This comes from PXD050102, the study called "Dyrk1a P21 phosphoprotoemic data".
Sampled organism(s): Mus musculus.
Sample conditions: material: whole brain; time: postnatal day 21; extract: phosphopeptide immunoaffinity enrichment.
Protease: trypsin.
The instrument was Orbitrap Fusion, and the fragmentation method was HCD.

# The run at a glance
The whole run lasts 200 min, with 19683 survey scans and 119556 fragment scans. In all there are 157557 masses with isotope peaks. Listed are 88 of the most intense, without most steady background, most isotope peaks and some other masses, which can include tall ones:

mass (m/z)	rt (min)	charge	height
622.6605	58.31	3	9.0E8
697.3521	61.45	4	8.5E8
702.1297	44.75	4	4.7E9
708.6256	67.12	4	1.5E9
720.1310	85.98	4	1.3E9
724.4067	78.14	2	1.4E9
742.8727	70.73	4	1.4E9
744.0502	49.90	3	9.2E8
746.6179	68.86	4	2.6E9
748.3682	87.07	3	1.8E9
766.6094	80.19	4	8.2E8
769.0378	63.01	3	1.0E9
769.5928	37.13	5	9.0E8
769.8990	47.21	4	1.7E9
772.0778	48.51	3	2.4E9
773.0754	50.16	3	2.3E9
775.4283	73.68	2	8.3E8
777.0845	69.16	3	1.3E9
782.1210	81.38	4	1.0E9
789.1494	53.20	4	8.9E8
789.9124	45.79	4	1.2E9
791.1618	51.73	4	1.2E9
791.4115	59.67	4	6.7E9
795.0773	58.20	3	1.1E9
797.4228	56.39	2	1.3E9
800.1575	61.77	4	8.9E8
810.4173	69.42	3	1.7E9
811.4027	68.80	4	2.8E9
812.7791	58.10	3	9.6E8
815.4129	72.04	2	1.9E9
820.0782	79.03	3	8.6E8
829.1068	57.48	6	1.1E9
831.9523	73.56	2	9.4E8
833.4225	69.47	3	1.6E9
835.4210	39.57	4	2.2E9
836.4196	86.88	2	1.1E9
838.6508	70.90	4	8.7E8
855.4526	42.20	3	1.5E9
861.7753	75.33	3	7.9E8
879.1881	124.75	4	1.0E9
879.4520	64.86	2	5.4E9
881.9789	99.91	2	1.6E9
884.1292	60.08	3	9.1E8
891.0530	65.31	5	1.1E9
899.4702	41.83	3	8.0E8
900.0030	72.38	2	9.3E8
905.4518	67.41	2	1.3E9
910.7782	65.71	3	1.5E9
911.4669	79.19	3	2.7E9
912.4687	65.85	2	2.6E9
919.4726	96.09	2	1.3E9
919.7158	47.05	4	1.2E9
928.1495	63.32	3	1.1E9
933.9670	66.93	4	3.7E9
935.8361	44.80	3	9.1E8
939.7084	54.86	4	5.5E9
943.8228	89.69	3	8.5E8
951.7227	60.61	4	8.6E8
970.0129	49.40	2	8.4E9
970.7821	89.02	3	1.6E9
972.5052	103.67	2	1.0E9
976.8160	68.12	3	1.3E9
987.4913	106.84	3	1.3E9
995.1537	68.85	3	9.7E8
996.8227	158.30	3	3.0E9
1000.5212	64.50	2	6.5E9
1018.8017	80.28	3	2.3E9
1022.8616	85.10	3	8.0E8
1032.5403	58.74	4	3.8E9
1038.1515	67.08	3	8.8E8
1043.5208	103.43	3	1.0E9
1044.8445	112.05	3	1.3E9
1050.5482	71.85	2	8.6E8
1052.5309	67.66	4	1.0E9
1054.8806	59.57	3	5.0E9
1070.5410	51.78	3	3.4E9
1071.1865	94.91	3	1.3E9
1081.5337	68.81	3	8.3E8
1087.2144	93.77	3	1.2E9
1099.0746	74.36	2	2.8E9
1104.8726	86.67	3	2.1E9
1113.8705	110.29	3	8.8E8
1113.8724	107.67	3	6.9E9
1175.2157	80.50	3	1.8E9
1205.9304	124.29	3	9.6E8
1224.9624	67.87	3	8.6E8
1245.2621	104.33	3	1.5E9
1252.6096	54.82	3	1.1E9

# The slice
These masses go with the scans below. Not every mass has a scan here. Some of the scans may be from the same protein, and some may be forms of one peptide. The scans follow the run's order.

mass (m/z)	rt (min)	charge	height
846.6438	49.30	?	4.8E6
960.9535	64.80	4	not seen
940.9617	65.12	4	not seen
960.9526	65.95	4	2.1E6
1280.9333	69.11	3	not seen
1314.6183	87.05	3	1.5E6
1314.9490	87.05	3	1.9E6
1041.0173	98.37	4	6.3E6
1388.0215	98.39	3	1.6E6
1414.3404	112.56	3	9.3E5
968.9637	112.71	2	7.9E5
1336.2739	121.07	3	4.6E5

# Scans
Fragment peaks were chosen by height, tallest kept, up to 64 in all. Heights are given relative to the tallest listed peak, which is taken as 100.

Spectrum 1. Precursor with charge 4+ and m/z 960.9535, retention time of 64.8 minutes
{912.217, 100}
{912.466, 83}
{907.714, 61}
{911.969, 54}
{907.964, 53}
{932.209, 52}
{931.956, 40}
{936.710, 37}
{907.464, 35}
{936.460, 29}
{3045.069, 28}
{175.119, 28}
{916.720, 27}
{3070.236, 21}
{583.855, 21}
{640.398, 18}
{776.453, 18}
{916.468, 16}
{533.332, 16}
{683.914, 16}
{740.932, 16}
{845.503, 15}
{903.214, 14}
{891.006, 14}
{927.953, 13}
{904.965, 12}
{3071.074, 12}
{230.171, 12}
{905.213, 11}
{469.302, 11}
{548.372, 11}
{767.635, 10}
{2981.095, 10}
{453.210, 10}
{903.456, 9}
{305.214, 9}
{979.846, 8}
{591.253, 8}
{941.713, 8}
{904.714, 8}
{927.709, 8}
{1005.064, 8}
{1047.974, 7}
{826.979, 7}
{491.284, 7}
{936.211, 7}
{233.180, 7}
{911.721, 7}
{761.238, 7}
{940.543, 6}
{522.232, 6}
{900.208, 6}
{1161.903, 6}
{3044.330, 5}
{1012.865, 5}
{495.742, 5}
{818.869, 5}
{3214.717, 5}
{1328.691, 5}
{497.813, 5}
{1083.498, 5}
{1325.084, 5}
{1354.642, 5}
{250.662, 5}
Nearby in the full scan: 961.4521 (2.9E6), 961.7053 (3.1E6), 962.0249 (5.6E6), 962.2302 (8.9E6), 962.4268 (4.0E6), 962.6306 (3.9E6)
Fragment assignments: 175.119 -> y1+, 453.210 -> y3+, 469.302 -> b3++, 497.813 -> b4++, 533.332 -> b5++, 583.855 -> b6++, 640.398 -> b7++, 683.914 -> b8++, 740.932 -> b9++, 776.453 -> b10++, 826.979 -> b11++, 891.006 -> b13++, 940.543 -> b14++, 1005.064 -> b15++, 522.232 -> y4-H3PO4+, 936.460 -> precursor-H3PO4++++, 305.214 -> cleaved tag, 936.710 -> precursor-H3PO4++++ isotope
Match: [+304.2071]-K[+304.2071]AEGATLSNATGAVESTSQAGDRGSVS[+79.9663]S[+79.9663]YDR, 0.35; or [+304.2071]-K[+304.2071]AEGATLSNATGAVESTS[+79.9663]QAGDRGSVSS[+79.9663]YDR, 0.15; or [+304.2071]-K[+304.2071]AEGATLSNATGAVESTSQAGDRGS[+79.9663]VSS[+79.9663]YDR, 0.15; or [+304.2071]-K[+304.2071]AEGATLSNATGAVES[+79.9663]TSQAGDRGSVSS[+79.9663]YDR, 0.15
Positional isomers that this scan does not fully resolve.
Protein: Protein kinase C and casein kinase substrate in neurons protein 1 (Pacsin1, Q61644), if the peptide is right

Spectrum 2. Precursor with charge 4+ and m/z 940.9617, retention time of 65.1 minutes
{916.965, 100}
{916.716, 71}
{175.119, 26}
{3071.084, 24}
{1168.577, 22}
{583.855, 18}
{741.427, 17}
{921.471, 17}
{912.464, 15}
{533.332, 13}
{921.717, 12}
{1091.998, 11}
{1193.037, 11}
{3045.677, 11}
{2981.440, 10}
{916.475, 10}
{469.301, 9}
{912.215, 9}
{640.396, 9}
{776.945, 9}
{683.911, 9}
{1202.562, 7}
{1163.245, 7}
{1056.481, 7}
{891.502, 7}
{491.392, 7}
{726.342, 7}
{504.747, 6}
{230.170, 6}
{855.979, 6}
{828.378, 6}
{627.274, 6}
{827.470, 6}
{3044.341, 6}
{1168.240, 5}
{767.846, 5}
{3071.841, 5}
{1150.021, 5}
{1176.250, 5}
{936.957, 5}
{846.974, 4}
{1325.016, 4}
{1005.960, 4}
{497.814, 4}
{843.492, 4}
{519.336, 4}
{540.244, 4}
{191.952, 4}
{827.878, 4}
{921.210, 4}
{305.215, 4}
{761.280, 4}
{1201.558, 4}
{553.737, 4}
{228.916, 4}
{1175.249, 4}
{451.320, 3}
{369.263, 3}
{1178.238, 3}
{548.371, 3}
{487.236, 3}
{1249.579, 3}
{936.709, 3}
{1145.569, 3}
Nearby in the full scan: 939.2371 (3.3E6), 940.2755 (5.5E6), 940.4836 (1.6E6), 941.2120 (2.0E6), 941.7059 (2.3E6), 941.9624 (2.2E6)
Fragment assignments: 175.119 -> y1+, 540.244 -> y4+, 627.274 -> y5+, 726.342 -> y6+, 553.737 -> y9++, 369.263 -> b1++, 469.301 -> b3++, 497.814 -> b4++, 533.332 -> b5++, 583.855 -> b6++, 640.396 -> b7++, 683.911 -> b8++, 504.747 -> y9-H3PO4++, 827.878 -> y16-H3PO4++, 1005.960 -> y20-H3PO4++, 1056.481 -> y21-H3PO4++, 1091.998 -> y22-H3PO4++, 846.974 -> b12-NH3++, 916.475 -> precursor-H3PO4++++, 936.709 -> precursor-NH3++++, 305.215 -> cleaved tag, 828.378 -> y16-H3PO4++ isotope, 936.957 -> precursor-NH3++++ isotope
Match: [+304.2071]-K[+304.2071]AEGATLSNATGAVESTSQAGDRGS[+79.9663]VSSYDR, 0.98
Protein: Protein kinase C and casein kinase substrate in neurons protein 1 (Pacsin1, Q61644)

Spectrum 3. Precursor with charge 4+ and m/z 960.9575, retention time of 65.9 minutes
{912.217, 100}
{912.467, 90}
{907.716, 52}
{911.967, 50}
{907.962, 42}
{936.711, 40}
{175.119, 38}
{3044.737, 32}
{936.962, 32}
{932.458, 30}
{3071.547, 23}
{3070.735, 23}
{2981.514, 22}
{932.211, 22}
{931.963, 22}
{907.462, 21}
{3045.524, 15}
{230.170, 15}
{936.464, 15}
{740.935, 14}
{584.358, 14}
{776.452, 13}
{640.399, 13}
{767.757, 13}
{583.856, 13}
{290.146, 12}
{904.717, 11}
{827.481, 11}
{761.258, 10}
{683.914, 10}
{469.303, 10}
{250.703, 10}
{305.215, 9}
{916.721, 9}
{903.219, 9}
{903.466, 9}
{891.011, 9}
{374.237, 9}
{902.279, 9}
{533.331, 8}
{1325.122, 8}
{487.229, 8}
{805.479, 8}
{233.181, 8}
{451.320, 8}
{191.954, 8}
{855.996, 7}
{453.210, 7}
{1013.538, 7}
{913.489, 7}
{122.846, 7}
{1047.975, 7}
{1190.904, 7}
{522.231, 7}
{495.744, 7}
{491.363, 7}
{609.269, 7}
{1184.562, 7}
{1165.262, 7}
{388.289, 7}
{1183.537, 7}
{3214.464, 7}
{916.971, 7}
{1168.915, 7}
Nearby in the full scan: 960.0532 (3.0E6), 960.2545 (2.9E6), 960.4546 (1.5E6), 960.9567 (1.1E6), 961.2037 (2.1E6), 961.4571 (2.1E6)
Fragment assignments: 175.119 -> y1+, 290.146 -> y2+, 453.210 -> y3+, 469.303 -> b3++, 533.331 -> b5++, 583.856 -> b6++, 640.399 -> b7++, 683.914 -> b8++, 740.935 -> b9++, 776.452 -> b10++, 891.011 -> b13++, 1184.562 -> b29+++, 522.231 -> y4-H3PO4+, 609.269 -> y5-H3PO4+, 936.464 -> precursor-H3PO4++++, 305.215 -> cleaved tag, 584.358 -> b6++ isotope, 936.711 -> precursor-H3PO4++++ isotope, 936.962 -> precursor-H3PO4++++ 2nd isotope
Match: [+304.2071]-K[+304.2071]AEGATLSNATGAVESTSQAGDRGS[+79.9663]VSS[+79.9663]YDR, 0.20; or [+304.2071]-K[+304.2071]AEGATLSNATGAVES[+79.9663]TSQAGDRGSVSS[+79.9663]YDR, 0.20; or [+304.2071]-K[+304.2071]AEGATLSNATGAVESTS[+79.9663]QAGDRGSVSS[+79.9663]YDR, 0.20; or [+304.2071]-K[+304.2071]AEGATLSNATGAVEST[+79.9663]SQAGDRGSVSS[+79.9663]YDR, 0.10
Positional isomers that this scan does not fully resolve.
Protein: Protein kinase C and casein kinase substrate in neurons protein 1 (Pacsin1, Q61644), if the peptide is right

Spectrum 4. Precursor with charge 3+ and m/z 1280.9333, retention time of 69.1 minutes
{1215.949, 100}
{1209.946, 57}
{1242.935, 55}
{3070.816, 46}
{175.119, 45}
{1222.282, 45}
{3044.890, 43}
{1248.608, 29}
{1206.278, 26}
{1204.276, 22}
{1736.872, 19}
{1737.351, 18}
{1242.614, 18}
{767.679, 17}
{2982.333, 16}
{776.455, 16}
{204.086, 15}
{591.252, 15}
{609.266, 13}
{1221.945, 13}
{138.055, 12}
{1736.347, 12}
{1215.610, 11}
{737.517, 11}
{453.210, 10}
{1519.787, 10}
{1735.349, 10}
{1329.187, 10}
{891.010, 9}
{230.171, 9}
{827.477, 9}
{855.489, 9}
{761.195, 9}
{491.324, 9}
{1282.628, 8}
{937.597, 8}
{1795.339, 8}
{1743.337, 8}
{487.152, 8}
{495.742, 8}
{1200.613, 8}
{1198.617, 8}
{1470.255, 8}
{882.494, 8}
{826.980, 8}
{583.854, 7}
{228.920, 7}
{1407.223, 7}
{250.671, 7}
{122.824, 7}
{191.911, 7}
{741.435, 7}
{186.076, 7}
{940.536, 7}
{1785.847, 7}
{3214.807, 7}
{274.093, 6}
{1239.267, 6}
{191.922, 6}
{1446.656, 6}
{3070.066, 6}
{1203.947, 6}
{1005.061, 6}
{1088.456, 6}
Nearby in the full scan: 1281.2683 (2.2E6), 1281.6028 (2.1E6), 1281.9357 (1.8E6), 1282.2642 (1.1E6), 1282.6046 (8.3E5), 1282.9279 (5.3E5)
Fragment assignments: 175.119 -> y1+, 453.210 -> y3+, 487.152 -> y7++, 737.517 -> b1+, 937.597 -> b3+, 583.854 -> b6++, 776.455 -> b10++, 826.980 -> b11++, 855.489 -> b12++, 891.010 -> b13++, 940.536 -> b14++, 1005.061 -> b15++, 609.266 -> y5-H3PO4+, 1088.456 -> y9-H3PO4+, 882.494 -> b13-NH3++, 827.477 -> b11++ isotope
Match: [+304.2071]-K[+304.2071]AEGATLSNATGAVESTSQAGDRGS[+79.9663]VSS[+79.9663]YDR, 0.45; or [+304.2071]-K[+304.2071]AEGATLSNATGAVESTSQAGDRGS[+79.9663]VS[+79.9663]SYDR, 0.15; or [+304.2071]-K[+304.2071]AEGATLSNATGAVESTS[+79.9663]QAGDRGSVSS[+79.9663]YDR, 0.10; or [+304.2071]-K[+304.2071]AEGATLSNATGAVES[+79.9663]TSQAGDRGSVSS[+79.9663]YDR, 0.05
Positional isomers that this scan does not fully resolve.
Protein: Protein kinase C and casein kinase substrate in neurons protein 1 (Pacsin1, Q61644), if the peptide is right

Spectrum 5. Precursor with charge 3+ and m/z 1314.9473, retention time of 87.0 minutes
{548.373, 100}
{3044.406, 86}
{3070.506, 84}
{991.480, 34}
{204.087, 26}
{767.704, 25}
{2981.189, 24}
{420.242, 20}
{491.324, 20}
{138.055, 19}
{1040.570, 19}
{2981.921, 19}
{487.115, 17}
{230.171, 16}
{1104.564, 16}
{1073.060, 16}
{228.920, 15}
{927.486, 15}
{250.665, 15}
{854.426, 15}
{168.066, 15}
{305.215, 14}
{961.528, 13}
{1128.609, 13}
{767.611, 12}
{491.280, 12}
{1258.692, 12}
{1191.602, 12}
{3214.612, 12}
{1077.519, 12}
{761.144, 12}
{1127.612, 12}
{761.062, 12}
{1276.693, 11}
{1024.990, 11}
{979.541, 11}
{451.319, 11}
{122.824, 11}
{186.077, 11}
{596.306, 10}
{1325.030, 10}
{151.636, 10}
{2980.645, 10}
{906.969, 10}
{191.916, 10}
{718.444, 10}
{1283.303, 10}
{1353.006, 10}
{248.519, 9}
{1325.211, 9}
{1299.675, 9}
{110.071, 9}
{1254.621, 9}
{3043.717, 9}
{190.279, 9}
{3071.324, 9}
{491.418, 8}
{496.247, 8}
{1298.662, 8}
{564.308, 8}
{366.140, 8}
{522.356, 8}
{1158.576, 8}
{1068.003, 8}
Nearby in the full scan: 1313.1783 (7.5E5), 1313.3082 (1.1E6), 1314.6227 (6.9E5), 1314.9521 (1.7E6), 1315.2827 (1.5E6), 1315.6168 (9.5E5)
Fragment assignments: 451.319 -> y1+, 548.373 -> y2+, 1077.519 -> y7+, 420.242 -> b1+, 854.426 -> b5+, 991.480 -> b6+, 496.247 -> b6++, 1104.564 -> b7+, 1191.602 -> b8+, 596.306 -> b8++, 1068.003 -> b18++, 718.444 -> y4-H3PO4+, 979.541 -> y7-H3PO4+, 927.486 -> b6-CH4SO+, 1040.570 -> b7-CH4SO+, 110.071 -> imm. H, 305.215 -> cleaved tag
Match: [+304.2071]-DM[+15.9949]SSLHISPNSDTGLGDSVC[+57.0215]SSPSISSSTS[+79.9663]PK[+304.2071] with an M+1 precursor, 0.75; or [+304.2071]-DM[+15.9949]SSLHISPNSDTGLGDSVC[+57.0215]SSPSISSST[+79.9663]SPK[+304.2071] with an M+1 precursor, 0.05
Positional isomers that this scan does not fully resolve.
Protein: Arf-GAP with GTPase, ANK repeat and PH domain-containing protein 1 (Agap1, E9Q3K3)

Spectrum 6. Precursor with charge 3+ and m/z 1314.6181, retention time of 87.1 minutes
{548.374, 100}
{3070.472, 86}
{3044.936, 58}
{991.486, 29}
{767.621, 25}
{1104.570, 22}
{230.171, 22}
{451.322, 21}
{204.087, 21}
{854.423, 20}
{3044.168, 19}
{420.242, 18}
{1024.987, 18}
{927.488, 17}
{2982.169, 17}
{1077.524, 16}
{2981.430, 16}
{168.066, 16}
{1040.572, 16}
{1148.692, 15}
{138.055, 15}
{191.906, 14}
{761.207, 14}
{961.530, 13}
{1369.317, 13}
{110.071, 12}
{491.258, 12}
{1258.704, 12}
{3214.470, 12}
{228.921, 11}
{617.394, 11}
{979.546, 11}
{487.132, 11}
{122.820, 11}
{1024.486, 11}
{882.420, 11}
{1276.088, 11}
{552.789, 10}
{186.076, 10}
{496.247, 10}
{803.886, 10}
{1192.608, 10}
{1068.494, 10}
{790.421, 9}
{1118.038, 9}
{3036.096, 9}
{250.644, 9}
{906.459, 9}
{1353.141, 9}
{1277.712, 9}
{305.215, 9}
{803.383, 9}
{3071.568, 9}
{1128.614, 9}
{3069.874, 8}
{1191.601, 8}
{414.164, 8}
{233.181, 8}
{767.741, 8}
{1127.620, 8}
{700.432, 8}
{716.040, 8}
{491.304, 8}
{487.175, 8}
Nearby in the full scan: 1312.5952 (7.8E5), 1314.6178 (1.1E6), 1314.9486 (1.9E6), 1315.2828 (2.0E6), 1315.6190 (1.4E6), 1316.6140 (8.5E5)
Fragment assignments: 451.322 -> y1+, 548.374 -> y2+, 1077.524 -> y7+, 420.242 -> b1+, 854.423 -> b5+, 991.486 -> b6+, 496.247 -> b6++, 1104.570 -> b7+, 552.789 -> b7++, 1191.601 -> b8+, 1024.486 -> b17++, 617.394 -> y3-H3PO4+, 979.546 -> y7-H3PO4+, 927.488 -> b6-CH4SO+, 1040.572 -> b7-CH4SO+, 414.164 -> internal-PNSD, 110.071 -> imm. H, 305.215 -> cleaved tag, 1024.987 -> b17++ isotope, 1192.608 -> b8+ isotope
Match: [+304.2071]-DM[+15.9949]SSLHISPNSDTGLGDSVC[+57.0215]SSPSISSSTS[+79.9663]PK[+304.2071], 0.80
Protein: Arf-GAP with GTPase, ANK repeat and PH domain-containing protein 1 (Agap1, E9Q3K3), if the peptide is right

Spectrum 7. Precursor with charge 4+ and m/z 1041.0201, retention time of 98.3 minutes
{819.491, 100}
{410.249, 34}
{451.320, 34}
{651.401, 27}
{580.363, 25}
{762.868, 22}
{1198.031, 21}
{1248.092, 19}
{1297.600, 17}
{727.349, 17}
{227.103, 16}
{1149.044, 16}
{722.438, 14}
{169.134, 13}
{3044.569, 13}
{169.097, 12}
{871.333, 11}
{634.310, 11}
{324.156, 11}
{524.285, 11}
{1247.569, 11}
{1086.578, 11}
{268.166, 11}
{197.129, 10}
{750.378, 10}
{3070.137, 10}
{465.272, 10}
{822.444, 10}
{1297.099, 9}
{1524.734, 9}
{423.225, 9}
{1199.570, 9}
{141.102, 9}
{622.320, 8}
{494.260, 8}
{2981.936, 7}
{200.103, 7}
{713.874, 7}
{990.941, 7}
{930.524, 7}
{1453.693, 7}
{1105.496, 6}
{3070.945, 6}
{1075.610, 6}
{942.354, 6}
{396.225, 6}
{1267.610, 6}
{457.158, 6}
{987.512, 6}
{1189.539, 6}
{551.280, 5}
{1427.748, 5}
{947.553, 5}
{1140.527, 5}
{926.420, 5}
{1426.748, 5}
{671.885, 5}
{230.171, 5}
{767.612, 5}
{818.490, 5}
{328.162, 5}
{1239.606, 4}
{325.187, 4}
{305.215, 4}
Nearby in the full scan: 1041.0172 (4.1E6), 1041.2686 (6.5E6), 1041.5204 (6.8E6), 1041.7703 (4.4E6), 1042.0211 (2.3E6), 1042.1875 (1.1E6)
Fragment assignments: 451.320 -> y1+, 580.363 -> y2+, 651.401 -> y3+, 722.438 -> y4+, 819.491 -> y5+, 410.249 -> y5++, 947.553 -> y6+, 1075.610 -> y8+, 671.885 -> y11++, 1267.610 -> b9+, 634.310 -> b9++, 1453.693 -> b10+, 727.349 -> b10++, 1524.734 -> b11+, 762.868 -> b11++, 926.420 -> b14++, 990.941 -> b15++, 1140.527 -> b18++, 1198.031 -> b19++, 1247.569 -> b20++, 1297.099 -> b21++, 930.524 -> y6-NH3+, 465.272 -> y6-H2O++, 1426.748 -> b11-H3PO4+, 713.874 -> b11-H3PO4++, 1149.044 -> b19-H3PO4++, 141.102 -> internal-AP-CO, 169.097 -> internal-AP, 169.134 -> internal-VP-CO, 197.129 -> internal-VP, 200.103 -> internal-AQ, 227.103 -> internal-PE, 268.166 -> internal-PVA, 324.156 -> internal-PEP, 325.187 -> internal-PVAG, 328.162 -> internal-AGAQ, 396.225 -> internal-PVAGA, 423.225 -> internal-VPEP, 457.158 -> internal-PDDE, 494.260 -> internal-PEPVA, 524.285 -> internal-PVAGAQ, 551.280 -> internal-PEPVAG, 305.215 -> cleaved tag, 1297.600 -> b21++ isotope, 1427.748 -> b11-H3PO4+ isotope
Match: [+304.2071]-RHSSSGS[+79.9663]LAWAPDDEVEADVVPEPVAGAQPAAEK[+304.2071], 0.45; or [+304.2071]-RHSSS[+79.9663]GSLAWAPDDEVEADVVPEPVAGAQPAAEK[+304.2071], 0.25; or [+304.2071]-RHSS[+79.9663]SGSLAWAPDDEVEADVVPEPVAGAQPAAEK[+304.2071], 0.15; or [+304.2071]-RHS[+79.9663]SSGSLAWAPDDEVEADVVPEPVAGAQPAAEK[+304.2071], 0.10
Positional isomers that this scan does not fully resolve.
Protein: Arf-GAP with GTPase, ANK repeat and PH domain-containing protein 1 (Agap1, E9Q3K3)

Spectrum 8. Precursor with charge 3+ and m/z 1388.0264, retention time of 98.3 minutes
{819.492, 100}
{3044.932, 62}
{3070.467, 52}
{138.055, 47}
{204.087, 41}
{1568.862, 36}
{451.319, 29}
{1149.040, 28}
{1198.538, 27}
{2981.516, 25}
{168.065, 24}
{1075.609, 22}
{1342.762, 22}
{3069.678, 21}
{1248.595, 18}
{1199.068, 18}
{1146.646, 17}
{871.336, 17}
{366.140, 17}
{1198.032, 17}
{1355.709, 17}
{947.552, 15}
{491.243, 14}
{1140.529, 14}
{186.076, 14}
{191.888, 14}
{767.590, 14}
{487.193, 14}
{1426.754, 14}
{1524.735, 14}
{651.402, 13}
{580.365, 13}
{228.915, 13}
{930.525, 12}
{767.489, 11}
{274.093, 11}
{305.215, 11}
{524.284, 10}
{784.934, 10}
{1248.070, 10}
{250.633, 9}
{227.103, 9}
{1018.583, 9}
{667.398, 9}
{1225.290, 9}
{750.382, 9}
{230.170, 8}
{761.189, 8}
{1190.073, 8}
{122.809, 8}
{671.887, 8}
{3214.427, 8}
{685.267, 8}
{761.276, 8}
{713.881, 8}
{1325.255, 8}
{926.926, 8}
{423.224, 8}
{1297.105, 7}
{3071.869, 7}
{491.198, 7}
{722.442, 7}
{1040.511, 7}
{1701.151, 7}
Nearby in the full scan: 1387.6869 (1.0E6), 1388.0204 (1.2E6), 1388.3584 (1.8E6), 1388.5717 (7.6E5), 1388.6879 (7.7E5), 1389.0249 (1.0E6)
Fragment assignments: 451.319 -> y1+, 580.365 -> y2+, 651.402 -> y3+, 722.442 -> y4+, 819.492 -> y5+, 947.552 -> y6+, 1018.583 -> y7+, 1075.609 -> y8+, 1146.646 -> y9+, 1342.762 -> y11+, 671.887 -> y11++, 1568.862 -> y13+, 784.934 -> y13++, 1524.735 -> b11+, 1140.529 -> b18++, 1198.032 -> b19++, 1297.105 -> b21++, 930.525 -> y6-NH3+, 667.398 -> b3-H3PO4+, 1355.709 -> b10-H3PO4+, 1426.754 -> b11-H3PO4+, 713.881 -> b11-H3PO4++, 1149.040 -> b19-H3PO4++, 227.103 -> internal-PE, 423.224 -> internal-VPEP, 524.284 -> internal-PVAGAQ, 685.267 -> internal-PDDEVE, 305.215 -> cleaved tag, 1198.538 -> b19++ isotope
Match: [+304.2071]-RHS[+79.9663]SSGSLAWAPDDEVEADVVPEPVAGAQPAAEK[+304.2071] with an M+1 precursor, 0.30; or [+304.2071]-RHSSSGS[+79.9663]LAWAPDDEVEADVVPEPVAGAQPAAEK[+304.2071] with an M+1 precursor, 0.30; or [+304.2071]-RHSSS[+79.9663]GSLAWAPDDEVEADVVPEPVAGAQPAAEK[+304.2071] with an M+1 precursor, 0.20; or [+304.2071]-RHSS[+79.9663]SGSLAWAPDDEVEADVVPEPVAGAQPAAEK[+304.2071] with an M+1 precursor, 0.15
Positional isomers that this scan does not fully resolve.
Protein: Arf-GAP with GTPase, ANK repeat and PH domain-containing protein 1 (Agap1, E9Q3K3)

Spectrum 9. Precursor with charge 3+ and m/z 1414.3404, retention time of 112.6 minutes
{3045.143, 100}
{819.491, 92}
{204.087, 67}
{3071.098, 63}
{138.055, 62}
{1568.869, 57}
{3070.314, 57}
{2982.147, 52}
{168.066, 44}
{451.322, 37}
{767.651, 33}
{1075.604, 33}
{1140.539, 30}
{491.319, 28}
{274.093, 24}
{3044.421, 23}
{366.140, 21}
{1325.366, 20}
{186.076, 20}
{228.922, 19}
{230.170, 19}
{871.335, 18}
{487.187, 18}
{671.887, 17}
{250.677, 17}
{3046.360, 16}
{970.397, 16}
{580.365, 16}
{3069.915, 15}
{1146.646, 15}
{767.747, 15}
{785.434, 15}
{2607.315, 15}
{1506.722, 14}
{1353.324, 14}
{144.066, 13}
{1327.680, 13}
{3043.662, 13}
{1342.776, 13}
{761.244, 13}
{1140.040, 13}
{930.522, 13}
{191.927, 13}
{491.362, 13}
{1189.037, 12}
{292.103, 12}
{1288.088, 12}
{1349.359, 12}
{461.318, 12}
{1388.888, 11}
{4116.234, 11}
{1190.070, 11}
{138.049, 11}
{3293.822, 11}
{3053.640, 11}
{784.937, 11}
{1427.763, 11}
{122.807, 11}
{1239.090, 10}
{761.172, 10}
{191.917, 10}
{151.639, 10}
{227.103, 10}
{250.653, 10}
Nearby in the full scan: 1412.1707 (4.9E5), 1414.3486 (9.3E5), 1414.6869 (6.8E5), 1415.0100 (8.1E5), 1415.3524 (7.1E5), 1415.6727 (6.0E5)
Fragment assignments: 451.322 -> y1+, 580.365 -> y2+, 819.491 -> y5+, 1075.604 -> y8+, 1146.646 -> y9+, 1342.776 -> y11+, 671.887 -> y11++, 1568.869 -> y13+, 784.937 -> y13++, 461.318 -> b1+, 930.522 -> y6-NH3+, 1506.722 -> b11-H3PO4+, 1189.037 -> b19-H3PO4++, 1288.088 -> b21-H3PO4++, 785.434 -> y13++ isotope
Match: [+304.2071]-RHS[+79.9663]SSGS[+79.9663]LAWAPDDEVEADVVPEPVAGAQPAAEK[+304.2071], 0.20; or [+304.2071]-RHSSS[+79.9663]GS[+79.9663]LAWAPDDEVEADVVPEPVAGAQPAAEK[+304.2071], 0.15; or [+304.2071]-RHS[+79.9663]SS[+79.9663]GSLAWAPDDEVEADVVPEPVAGAQPAAEK[+304.2071], 0.15; or [+304.2071]-RHSS[+79.9663]SGS[+79.9663]LAWAPDDEVEADVVPEPVAGAQPAAEK[+304.2071], 0.15
Positional isomers that this scan does not fully resolve.
Protein: Arf-GAP with GTPase, ANK repeat and PH domain-containing protein 1 (Agap1, E9Q3K3), if the peptide is right

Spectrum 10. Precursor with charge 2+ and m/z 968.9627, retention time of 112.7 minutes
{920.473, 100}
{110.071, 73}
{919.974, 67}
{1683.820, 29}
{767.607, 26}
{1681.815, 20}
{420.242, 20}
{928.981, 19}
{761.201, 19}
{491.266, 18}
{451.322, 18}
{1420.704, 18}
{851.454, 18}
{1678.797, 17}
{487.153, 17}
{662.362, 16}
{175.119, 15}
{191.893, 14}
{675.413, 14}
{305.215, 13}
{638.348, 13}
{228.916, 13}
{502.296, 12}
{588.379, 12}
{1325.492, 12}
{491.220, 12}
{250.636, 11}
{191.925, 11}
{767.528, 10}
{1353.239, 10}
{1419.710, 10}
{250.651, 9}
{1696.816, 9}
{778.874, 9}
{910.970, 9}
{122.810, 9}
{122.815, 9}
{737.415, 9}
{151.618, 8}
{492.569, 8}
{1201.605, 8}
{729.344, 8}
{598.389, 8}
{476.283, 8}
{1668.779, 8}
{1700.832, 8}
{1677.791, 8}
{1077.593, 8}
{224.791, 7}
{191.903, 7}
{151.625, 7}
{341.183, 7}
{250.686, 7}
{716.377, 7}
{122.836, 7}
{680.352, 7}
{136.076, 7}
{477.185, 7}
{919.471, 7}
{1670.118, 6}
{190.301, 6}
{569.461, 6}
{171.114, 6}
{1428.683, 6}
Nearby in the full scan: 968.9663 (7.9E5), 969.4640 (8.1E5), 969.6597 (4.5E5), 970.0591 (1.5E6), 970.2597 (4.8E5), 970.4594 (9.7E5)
Fragment assignments: 175.119 -> y1+, 476.283 -> y4+, 662.362 -> y5+, 919.471 -> y7+, 420.242 -> b1+, 638.348 -> b3+, 737.415 -> b4+, 851.454 -> b5+, 1201.605 -> y10-H3PO4+, 1419.710 -> y12-H3PO4+, 920.473 -> b6-H3PO4+, 919.974 -> precursor-H3PO4++, 305.215 -> cleaved tag
Match: [+304.2071]-DAFVNS[+79.9663]QEWTLSR, 0.99
Protein: Arf-GAP with GTPase, ANK repeat and PH domain-containing protein 1 (Agap1, E9Q3K3)

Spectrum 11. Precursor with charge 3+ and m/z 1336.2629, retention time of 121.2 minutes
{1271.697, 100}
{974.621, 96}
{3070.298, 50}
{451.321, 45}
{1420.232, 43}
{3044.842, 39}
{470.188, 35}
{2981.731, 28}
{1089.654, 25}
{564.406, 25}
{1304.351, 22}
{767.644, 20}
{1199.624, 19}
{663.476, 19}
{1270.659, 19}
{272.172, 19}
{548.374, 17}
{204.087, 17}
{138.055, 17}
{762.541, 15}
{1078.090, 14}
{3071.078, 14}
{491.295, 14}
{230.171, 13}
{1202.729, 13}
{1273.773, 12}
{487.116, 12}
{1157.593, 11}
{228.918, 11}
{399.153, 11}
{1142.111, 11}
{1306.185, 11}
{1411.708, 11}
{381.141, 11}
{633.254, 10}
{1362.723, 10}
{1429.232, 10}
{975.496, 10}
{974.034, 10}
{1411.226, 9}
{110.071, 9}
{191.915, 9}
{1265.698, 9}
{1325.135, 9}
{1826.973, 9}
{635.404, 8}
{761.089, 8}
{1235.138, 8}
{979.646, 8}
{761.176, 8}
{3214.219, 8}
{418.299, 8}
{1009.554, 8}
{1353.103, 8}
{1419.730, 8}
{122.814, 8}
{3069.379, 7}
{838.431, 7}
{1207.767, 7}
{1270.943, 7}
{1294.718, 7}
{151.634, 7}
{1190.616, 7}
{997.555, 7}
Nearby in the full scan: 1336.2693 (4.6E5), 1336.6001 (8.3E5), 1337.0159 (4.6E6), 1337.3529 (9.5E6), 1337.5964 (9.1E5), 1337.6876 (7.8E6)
Fragment assignments: 451.321 -> y1+, 548.374 -> y2+, 635.404 -> y3+, 997.555 -> y7+, 1294.718 -> y10+, 838.431 -> b5+, 975.496 -> b6+, 1157.593 -> b8-H3PO4+, 110.071 -> imm. H
Match: [+304.2071]-DMSSLHIS[+79.9663]PNSDTGLGDSVC[+57.0215]SS[+79.9663]PSISSSTSPK[+304.2071] with an M+1 precursor, 0.25; or [+304.2071]-DMSSLHIS[+79.9663]PNSDTGLGDS[+79.9663]VC[+57.0215]SSPSISSSTSPK[+304.2071] with an M+1 precursor, 0.10; or [+304.2071]-DMSSLHIS[+79.9663]PNS[+79.9663]DTGLGDSVC[+57.0215]SSPSISSSTSPK[+304.2071] with an M+1 precursor, 0.10; or [+304.2071]-DMSSLHIS[+79.9663]PNSDTGLGDSVC[+57.0215]S[+79.9663]SPSISSSTSPK[+304.2071] with an M+1 precursor, 0.10
Positional isomers that this scan does not fully resolve.
Protein: Arf-GAP with GTPase, ANK repeat and PH domain-containing protein 1 (Agap1, E9Q3K3), if the peptide is right

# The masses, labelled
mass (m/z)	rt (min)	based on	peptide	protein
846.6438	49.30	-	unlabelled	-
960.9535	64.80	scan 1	[+304.2071]-K[+304.2071]AEGATLSNATGAVESTSQAGDRGSVS[+79.9663]S[+79.9663]YDR (only a guess)	Pacsin1, if the peptide is right
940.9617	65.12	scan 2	[+304.2071]-K[+304.2071]AEGATLSNATGAVESTSQAGDRGS[+79.9663]VSSYDR	Pacsin1
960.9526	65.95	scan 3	[+304.2071]-K[+304.2071]AEGATLSNATGAVESTSQAGDRGS[+79.9663]VSS[+79.9663]YDR (only a guess)	Pacsin1, if the peptide is right
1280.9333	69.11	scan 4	[+304.2071]-K[+304.2071]AEGATLSNATGAVESTSQAGDRGS[+79.9663]VSS[+79.9663]YDR (only a guess)	Pacsin1, if the peptide is right
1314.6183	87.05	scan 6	[+304.2071]-DM[+15.9949]SSLHISPNSDTGLGDSVC[+57.0215]SSPSISSSTS[+79.9663]PK[+304.2071] (uncertain)	Agap1, if the peptide is right
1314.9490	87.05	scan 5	[+304.2071]-DM[+15.9949]SSLHISPNSDTGLGDSVC[+57.0215]SSPSISSSTS[+79.9663]PK[+304.2071] with an M+1 precursor (site uncertain)	Agap1
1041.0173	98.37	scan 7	[+304.2071]-RHSSSGS[+79.9663]LAWAPDDEVEADVVPEPVAGAQPAAEK[+304.2071] (site uncertain)	Agap1
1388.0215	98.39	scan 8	[+304.2071]-RHS[+79.9663]SSGSLAWAPDDEVEADVVPEPVAGAQPAAEK[+304.2071] with an M+1 precursor (site uncertain)	Agap1
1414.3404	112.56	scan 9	[+304.2071]-RHS[+79.9663]SSGS[+79.9663]LAWAPDDEVEADVVPEPVAGAQPAAEK[+304.2071] (only a guess)	Agap1, if the peptide is right
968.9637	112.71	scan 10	[+304.2071]-DAFVNS[+79.9663]QEWTLSR	Agap1
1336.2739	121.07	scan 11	[+304.2071]-DMSSLHIS[+79.9663]PNSDTGLGDSVC[+57.0215]SS[+79.9663]PSISSSTSPK[+304.2071] with an M+1 precursor (only a guess)	Agap1, if the peptide is right

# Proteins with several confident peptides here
- Scans 5, 7, 8 and 10: 3 peptides of Arf-GAP with GTPase, ANK repeat and PH domain-containing protein 1 (Agap1, E9Q3K3). These scans cover residues 160-193, 303-315 and 683-714 of its 1056 residues. Scans 6, 9 and 11 may belong here too.